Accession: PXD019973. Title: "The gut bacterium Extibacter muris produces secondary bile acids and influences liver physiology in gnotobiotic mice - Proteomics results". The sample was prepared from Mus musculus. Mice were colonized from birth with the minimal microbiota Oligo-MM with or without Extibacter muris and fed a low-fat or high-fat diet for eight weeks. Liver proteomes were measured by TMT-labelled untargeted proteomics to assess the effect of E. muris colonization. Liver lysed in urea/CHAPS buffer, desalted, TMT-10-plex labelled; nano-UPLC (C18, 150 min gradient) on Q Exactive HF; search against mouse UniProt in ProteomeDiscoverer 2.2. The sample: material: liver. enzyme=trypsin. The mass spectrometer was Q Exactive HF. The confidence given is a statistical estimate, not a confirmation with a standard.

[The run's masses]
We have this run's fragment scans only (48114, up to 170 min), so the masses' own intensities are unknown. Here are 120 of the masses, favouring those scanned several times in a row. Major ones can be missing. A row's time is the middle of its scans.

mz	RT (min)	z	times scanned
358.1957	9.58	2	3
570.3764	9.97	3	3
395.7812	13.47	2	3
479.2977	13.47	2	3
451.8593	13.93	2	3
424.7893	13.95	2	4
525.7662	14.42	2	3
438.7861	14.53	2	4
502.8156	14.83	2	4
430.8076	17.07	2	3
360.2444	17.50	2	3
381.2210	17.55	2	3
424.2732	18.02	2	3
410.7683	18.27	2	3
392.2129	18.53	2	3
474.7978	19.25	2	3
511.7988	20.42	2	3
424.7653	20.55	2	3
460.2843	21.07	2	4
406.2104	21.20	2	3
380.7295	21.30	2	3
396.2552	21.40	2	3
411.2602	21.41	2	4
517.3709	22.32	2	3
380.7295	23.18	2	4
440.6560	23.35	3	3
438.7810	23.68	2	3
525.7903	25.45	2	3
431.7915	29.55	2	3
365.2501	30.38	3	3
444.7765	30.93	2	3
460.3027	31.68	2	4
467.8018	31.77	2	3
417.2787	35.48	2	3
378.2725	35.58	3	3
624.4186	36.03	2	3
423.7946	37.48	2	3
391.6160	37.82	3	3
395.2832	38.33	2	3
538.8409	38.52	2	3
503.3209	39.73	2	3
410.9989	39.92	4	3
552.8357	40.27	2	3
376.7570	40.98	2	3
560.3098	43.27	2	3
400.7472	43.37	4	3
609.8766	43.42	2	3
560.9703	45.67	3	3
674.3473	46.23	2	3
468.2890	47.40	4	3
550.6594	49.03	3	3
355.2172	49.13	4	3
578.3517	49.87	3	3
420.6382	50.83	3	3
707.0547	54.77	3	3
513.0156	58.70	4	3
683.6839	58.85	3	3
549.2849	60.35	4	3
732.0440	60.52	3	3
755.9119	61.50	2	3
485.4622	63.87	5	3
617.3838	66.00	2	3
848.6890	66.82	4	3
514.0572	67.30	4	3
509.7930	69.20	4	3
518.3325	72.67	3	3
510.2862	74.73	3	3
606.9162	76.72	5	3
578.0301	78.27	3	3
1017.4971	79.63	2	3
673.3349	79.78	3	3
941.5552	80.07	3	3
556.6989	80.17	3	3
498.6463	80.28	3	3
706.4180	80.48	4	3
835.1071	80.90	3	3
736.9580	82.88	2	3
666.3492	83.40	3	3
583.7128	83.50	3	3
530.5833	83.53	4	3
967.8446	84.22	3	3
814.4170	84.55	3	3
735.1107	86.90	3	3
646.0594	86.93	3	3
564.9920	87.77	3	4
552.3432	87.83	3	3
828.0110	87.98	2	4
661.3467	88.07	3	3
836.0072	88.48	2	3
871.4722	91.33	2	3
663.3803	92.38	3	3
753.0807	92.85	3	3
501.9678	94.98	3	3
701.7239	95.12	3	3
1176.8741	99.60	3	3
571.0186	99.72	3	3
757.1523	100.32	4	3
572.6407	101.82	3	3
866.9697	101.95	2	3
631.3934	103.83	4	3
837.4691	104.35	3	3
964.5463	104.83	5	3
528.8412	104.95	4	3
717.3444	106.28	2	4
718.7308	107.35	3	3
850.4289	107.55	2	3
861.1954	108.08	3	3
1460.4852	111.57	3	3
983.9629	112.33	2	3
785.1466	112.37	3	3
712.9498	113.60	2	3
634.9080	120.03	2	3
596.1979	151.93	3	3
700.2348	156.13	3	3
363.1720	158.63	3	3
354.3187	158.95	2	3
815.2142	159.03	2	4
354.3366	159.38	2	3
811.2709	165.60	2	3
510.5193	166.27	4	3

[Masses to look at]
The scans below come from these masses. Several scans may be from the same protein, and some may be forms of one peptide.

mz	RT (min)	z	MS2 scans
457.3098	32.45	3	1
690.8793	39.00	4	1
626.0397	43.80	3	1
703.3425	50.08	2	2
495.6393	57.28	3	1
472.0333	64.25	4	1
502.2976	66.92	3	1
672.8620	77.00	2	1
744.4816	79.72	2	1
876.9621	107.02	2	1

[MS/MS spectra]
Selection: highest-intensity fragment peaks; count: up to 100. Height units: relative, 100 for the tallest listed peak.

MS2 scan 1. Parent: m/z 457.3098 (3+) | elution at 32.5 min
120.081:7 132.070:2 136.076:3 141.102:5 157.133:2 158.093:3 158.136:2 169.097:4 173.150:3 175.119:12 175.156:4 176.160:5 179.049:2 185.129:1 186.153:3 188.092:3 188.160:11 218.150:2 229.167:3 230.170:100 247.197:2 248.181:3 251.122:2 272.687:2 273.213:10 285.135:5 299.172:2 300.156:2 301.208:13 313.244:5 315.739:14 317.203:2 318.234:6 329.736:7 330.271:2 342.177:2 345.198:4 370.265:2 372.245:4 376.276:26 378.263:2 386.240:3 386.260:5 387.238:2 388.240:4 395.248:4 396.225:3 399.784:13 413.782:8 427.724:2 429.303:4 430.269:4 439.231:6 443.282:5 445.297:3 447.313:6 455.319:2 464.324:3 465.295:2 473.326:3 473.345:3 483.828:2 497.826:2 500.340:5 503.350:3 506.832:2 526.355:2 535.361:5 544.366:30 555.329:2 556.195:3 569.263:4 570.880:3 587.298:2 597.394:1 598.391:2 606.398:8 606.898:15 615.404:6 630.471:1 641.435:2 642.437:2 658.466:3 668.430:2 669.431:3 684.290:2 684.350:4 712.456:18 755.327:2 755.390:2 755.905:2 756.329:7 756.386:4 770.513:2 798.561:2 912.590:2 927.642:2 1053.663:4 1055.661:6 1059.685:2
Annotation:
y1 376.276
y4 927.642
y4²⁺ 464.324
y6²⁺ 535.361
b1 301.208
b2 372.245
b3 443.282
b6²⁺ 497.826
a1 273.213
tag ion 230.170
Call: [TMT6plex]-AAAPPK[TMT6plex]K[TMT6plex] (fair)

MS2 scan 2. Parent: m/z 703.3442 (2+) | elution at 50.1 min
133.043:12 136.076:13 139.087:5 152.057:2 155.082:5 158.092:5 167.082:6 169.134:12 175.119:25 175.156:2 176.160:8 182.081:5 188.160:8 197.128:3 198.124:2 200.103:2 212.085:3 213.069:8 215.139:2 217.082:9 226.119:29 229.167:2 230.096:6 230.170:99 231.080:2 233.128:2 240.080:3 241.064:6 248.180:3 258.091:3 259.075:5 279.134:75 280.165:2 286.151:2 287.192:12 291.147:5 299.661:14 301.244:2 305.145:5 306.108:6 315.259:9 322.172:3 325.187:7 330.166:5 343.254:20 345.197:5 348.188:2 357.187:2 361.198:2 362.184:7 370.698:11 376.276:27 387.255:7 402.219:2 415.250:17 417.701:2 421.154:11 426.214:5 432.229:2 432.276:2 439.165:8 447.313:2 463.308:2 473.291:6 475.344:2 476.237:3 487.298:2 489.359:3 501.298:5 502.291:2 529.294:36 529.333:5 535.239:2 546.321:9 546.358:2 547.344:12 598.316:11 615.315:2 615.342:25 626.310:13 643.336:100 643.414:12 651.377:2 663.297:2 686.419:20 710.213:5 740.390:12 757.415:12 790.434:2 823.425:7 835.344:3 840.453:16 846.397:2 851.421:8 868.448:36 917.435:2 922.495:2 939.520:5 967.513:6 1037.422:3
Annotation:
y1 182.081
y2 279.134
y3 439.165
b1 287.192
b2 415.250
b3 529.294
b4 643.336
b5 740.390
b6 868.448
b7 967.513
y3-H2O 421.154
b4-NH3 626.310
b6-NH3 851.421
a2 387.255
a3 501.298
a4 615.342
a6 840.453
a7 939.520
internal-PQV 325.187
imm(C(cam)) 133.043
imm(Y) 136.076
tag ion 230.170
Call: [TMT6plex]-GQNNPQVC[Carbamidomethyl]PY (good)

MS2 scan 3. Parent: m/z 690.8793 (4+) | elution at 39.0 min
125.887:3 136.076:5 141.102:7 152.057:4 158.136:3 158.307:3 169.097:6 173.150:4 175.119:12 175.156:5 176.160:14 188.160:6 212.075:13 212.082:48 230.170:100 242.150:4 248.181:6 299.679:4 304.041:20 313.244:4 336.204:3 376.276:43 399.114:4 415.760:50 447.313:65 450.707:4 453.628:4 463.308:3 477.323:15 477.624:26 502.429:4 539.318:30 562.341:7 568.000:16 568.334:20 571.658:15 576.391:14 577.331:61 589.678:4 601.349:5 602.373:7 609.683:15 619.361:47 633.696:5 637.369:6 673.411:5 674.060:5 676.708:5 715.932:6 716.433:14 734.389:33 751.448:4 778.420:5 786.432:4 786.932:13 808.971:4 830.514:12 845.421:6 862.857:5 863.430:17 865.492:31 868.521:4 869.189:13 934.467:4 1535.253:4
Annotation:
y1 376.276
y2 447.313
y3 562.341
y4 619.361
y5 734.389
y6 863.430
y7 934.467
b4 830.514
b4²⁺ 415.760
b8²⁺ 715.932
b8³⁺ 477.624
b9²⁺ 751.448
b10³⁺ 539.318
b11²⁺ 865.492
b11³⁺ 577.331
b12³⁺ 609.683
y4-H2O 601.349
y6-H2O 845.421
internal-PA-CO 141.102
internal-PA 169.097
tag ion 230.170
Call: [TMT6plex]-GK[TMT6plex]ADAGK[TMT6plex]DANNPAEN[Deamidated]GDAK[TMT6plex] (firm)

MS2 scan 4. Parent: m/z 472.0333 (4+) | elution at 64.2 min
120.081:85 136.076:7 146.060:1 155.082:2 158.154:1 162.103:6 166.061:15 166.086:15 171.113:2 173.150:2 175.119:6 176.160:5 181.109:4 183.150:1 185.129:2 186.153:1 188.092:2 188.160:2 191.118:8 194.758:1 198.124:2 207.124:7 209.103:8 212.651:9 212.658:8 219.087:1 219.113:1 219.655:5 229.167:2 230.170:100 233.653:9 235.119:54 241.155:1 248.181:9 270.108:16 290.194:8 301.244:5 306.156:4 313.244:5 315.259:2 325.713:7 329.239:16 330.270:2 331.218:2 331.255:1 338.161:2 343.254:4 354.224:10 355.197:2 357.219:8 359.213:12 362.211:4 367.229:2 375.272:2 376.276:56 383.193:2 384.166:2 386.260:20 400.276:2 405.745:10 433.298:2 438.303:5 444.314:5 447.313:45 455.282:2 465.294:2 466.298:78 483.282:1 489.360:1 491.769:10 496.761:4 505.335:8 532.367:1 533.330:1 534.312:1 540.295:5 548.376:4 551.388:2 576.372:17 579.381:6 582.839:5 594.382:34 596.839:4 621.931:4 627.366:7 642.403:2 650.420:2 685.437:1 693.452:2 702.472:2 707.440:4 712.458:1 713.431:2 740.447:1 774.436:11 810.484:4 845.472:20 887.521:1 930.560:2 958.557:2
Annotation:
y1 376.276
y2 447.313
y3 594.382
y4 693.452
b2 235.119
b3 306.156
b5 810.484
b5²⁺ 405.745
b8²⁺ 540.295
b9²⁺ 596.839
y3-H2O 576.372
a2 207.124
internal-PGD 270.108
internal-PGDL 383.193
internal-K[TMT6plex]PGD 627.366
internal-HAFK[TMT6plex] 713.431
imm(F) 120.081
tag ion 230.170
Call: PHAFK[TMT6plex]PGDLVFAK[TMT6plex] (firm)

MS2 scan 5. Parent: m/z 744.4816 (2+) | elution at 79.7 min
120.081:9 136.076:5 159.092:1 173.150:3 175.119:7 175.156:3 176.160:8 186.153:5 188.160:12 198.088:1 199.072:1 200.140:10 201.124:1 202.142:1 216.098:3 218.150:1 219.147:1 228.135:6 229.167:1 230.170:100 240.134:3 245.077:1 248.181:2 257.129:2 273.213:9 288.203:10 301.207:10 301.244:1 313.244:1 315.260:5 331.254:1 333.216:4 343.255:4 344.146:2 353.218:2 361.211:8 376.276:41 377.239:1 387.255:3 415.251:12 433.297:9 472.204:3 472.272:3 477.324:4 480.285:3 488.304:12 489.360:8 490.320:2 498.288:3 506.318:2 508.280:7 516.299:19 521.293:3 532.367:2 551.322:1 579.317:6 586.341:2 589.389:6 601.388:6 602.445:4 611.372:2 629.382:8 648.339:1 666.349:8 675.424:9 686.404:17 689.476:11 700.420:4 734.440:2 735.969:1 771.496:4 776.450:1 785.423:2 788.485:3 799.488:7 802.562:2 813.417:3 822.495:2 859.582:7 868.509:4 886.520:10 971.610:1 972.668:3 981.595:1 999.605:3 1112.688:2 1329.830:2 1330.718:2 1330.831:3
Annotation:
y1 376.276
y2 489.360
y3 602.445
y4 689.476
y5 802.562
y6 859.582
y7 972.668
b1 301.207
b2 415.251
b3 516.299
b4 629.382
b5 686.404
b6 799.488
b7 886.520
b8 999.605
b9 1112.688
b3-H2O 498.288
b4-H2O 611.372
b7-H2O 868.509
b8-H2O 981.595
a1 273.213
a2 387.255
a3 488.304
a4 601.388
a6 771.496
a8 971.610
p-NH3²⁺ 735.969
tag ion 230.170
Call: [TMT6plex]-ANTIGISLIK[TMT6plex] (firm)
Probable second peptide in the scan: [TMT6plex]-MFASFPTTK[TMT6plex], 2+, precursor 744.42. Ions: y2 477.324, b2 508.280, b3 579.317, b4 666.349, y4 675.424, b5 813.417, y5 822.495

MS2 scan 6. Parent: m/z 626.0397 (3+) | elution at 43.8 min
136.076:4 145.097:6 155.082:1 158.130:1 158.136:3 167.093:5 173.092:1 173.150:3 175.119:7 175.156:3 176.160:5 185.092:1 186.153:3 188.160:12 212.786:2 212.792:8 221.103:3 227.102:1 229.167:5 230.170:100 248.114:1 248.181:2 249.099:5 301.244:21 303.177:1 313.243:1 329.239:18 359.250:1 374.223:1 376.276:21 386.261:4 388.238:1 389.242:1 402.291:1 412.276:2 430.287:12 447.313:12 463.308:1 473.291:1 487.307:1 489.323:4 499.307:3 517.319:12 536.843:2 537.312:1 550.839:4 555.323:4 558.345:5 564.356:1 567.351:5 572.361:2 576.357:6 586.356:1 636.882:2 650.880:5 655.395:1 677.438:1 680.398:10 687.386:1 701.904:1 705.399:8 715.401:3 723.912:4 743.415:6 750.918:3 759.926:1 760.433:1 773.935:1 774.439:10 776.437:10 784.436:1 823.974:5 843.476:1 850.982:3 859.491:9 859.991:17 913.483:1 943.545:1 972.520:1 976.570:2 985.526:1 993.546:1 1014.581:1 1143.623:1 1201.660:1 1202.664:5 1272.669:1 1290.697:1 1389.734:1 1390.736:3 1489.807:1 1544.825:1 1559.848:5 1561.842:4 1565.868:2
Annotation:
y1 376.276
y2 447.313
y3 576.357
y4 705.399
y5 776.437
y6²⁺ 567.351
y8²⁺ 680.398
y9²⁺ 723.912
y10²⁺ 774.439
b1 329.239
b2 430.287
b3 517.319
b5 743.415
b6²⁺ 550.839
b7²⁺ 586.356
b8²⁺ 650.880
b9²⁺ 715.401
b10²⁺ 750.918
y1-NH3 359.250
y3-H2O 558.345
y4-H2O 687.386
b2-H2O 412.276
b3-H2O 499.307
a1 301.244
a2 402.291
a3 489.323
internal-PEK[TMT6plex]A 655.395
internal-PEK[TMT6plex]AE 784.436
internal-PEK[TMT6plex]AEE 913.483
tag ion 230.170
Call: [TMT6plex]-VTSPEK[TMT6plex]AEEAK[TMT6plex] (firm)

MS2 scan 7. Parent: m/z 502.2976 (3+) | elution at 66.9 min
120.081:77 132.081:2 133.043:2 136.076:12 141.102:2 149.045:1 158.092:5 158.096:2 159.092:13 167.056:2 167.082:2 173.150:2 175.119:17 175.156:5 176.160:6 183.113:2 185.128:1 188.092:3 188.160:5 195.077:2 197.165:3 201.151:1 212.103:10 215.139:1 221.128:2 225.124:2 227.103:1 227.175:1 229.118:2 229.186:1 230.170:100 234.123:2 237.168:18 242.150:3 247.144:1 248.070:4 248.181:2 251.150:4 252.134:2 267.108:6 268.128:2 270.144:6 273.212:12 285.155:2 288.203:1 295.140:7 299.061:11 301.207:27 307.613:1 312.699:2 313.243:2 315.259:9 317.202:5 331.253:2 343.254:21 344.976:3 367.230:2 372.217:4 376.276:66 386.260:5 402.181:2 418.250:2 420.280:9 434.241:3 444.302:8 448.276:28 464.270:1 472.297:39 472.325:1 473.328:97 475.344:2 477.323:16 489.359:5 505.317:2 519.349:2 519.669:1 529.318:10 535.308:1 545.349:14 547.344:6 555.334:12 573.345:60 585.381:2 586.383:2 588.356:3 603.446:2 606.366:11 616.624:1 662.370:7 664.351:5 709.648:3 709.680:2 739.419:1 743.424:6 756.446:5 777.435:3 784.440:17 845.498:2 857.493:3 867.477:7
Annotation:
y1 376.276
y2 473.328
y2²⁺ 237.168
y5²⁺ 418.250
b1 343.254
b2 472.297
b3 573.345
b5 784.440
b3-H2O 555.334
b6-H2O 867.477
a1 315.259
a2 444.302
a3 545.349
a5 756.446
internal-PN 212.103
imm(F) 120.081
tag ion 230.170
Call: [TMT6plex]-LETPNTFPK[TMT6plex] (firm)

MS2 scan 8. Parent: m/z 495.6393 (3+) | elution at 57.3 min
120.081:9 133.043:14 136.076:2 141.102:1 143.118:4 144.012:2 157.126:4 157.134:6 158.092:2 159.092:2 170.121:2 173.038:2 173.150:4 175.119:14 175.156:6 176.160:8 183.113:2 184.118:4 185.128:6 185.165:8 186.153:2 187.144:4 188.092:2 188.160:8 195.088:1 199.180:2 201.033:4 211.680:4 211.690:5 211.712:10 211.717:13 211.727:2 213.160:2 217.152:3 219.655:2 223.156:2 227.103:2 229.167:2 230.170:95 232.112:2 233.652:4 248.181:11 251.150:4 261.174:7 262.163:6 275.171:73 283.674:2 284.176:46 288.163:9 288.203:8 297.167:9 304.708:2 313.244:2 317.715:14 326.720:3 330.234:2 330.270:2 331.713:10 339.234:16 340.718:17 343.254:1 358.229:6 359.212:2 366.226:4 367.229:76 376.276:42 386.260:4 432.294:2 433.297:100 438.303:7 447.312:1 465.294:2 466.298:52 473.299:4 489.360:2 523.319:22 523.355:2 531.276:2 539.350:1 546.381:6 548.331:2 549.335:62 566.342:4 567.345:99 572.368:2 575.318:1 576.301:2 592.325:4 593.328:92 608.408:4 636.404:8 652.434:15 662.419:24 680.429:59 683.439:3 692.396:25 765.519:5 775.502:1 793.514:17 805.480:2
Annotation:
y1 376.276
y2 433.297
y2²⁺ 217.152
y3 593.328
y3²⁺ 297.167
y4 692.396
y5 805.480
b1 367.229
b1²⁺ 184.118
b2 466.298
b2²⁺ 233.652
b3 567.345
b3²⁺ 284.176
b4 680.429
b4²⁺ 340.718
b5 793.514
y3-H2O 575.318
y3-NH3 576.301
b3-H2O 549.335
b3-H2O²⁺ 275.171
b4-H2O 662.419
b4-H2O²⁺ 331.713
b5-H2O 775.502
a1 339.234
a2 438.303
a3 539.350
a4 652.434
a5 765.519
internal-LV-CO 185.165
internal-LV 213.160
imm(C(cam)) 133.043
tag ion 230.170
Call: [TMT6plex]-HVTLLVC[Carbamidomethyl]GK[TMT6plex] (firm)

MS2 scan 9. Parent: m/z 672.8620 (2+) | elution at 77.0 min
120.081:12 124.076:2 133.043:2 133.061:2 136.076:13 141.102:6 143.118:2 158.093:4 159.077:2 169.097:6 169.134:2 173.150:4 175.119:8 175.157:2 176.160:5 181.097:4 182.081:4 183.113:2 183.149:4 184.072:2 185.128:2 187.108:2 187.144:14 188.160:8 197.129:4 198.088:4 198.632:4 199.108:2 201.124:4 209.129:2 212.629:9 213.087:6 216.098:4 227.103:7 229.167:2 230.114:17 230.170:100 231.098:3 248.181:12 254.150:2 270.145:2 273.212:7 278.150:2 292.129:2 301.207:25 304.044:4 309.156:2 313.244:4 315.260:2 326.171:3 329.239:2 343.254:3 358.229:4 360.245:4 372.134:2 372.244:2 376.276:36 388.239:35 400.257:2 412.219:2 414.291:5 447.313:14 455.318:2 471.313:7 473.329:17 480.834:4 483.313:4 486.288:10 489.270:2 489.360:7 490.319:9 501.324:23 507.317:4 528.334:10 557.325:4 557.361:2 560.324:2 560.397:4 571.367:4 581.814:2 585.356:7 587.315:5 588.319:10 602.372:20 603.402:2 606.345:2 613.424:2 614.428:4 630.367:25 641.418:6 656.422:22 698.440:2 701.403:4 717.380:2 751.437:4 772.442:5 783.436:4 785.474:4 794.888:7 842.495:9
Annotation: nothing assigned
Call: unidentified

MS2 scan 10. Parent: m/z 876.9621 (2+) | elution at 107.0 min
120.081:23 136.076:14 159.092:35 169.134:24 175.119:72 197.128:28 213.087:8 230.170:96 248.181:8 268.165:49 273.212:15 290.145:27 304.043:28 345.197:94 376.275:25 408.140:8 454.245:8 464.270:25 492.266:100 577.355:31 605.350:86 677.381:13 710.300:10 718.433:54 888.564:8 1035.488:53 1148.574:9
Annotation:
y1 175.119
y2 290.145
y8 1035.488
y9 1148.574
b1 345.197
b2 492.266
b3 605.350
b4 718.433
a2 464.270
a3 577.355
internal-PV-CO 169.134
internal-PV 197.128
internal-PVA 268.165
internal-YED 408.140
internal-PVAW 454.245
imm(F) 120.081
imm(Y) 136.076
imm(W) 159.092
tag ion 230.170
Call: [TMT6plex]-DFLIPVAWYEDR (firm)

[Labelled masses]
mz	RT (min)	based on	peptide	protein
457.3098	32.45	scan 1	[TMT6plex]-AAAPPK[TMT6plex]K[TMT6plex] (uncertain)	Nolc1, if the peptide is right
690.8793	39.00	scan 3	[TMT6plex]-GK[TMT6plex]ADAGK[TMT6plex]DANNPAEN[Deamidated]GDAK[TMT6plex]	Hmgn2
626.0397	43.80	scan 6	[TMT6plex]-VTSPEK[TMT6plex]AEEAK[TMT6plex]	Arpp19
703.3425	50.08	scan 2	[TMT6plex]-GQNNPQVC[Carbamidomethyl]PY	Hgd
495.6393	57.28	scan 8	[TMT6plex]-HVTLLVC[Carbamidomethyl]GK[TMT6plex]	Pdzk1
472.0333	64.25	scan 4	PHAFK[TMT6plex]PGDLVFAK[TMT6plex]	Hdgfl2
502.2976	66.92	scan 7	[TMT6plex]-LETPNTFPK[TMT6plex]	Nolc1
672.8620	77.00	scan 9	unassigned	-
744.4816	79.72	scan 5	[TMT6plex]-ANTIGISLIK[TMT6plex]	Gpd1
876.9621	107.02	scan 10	[TMT6plex]-DFLIPVAWYEDR	Hgd

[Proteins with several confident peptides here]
- Scans 2 and 10: 2 peptides of Homogentisate 1,2-dioxygenase (Hgd, O09173). These scans cover residues 28-37 and 226-237 of its 445 residues.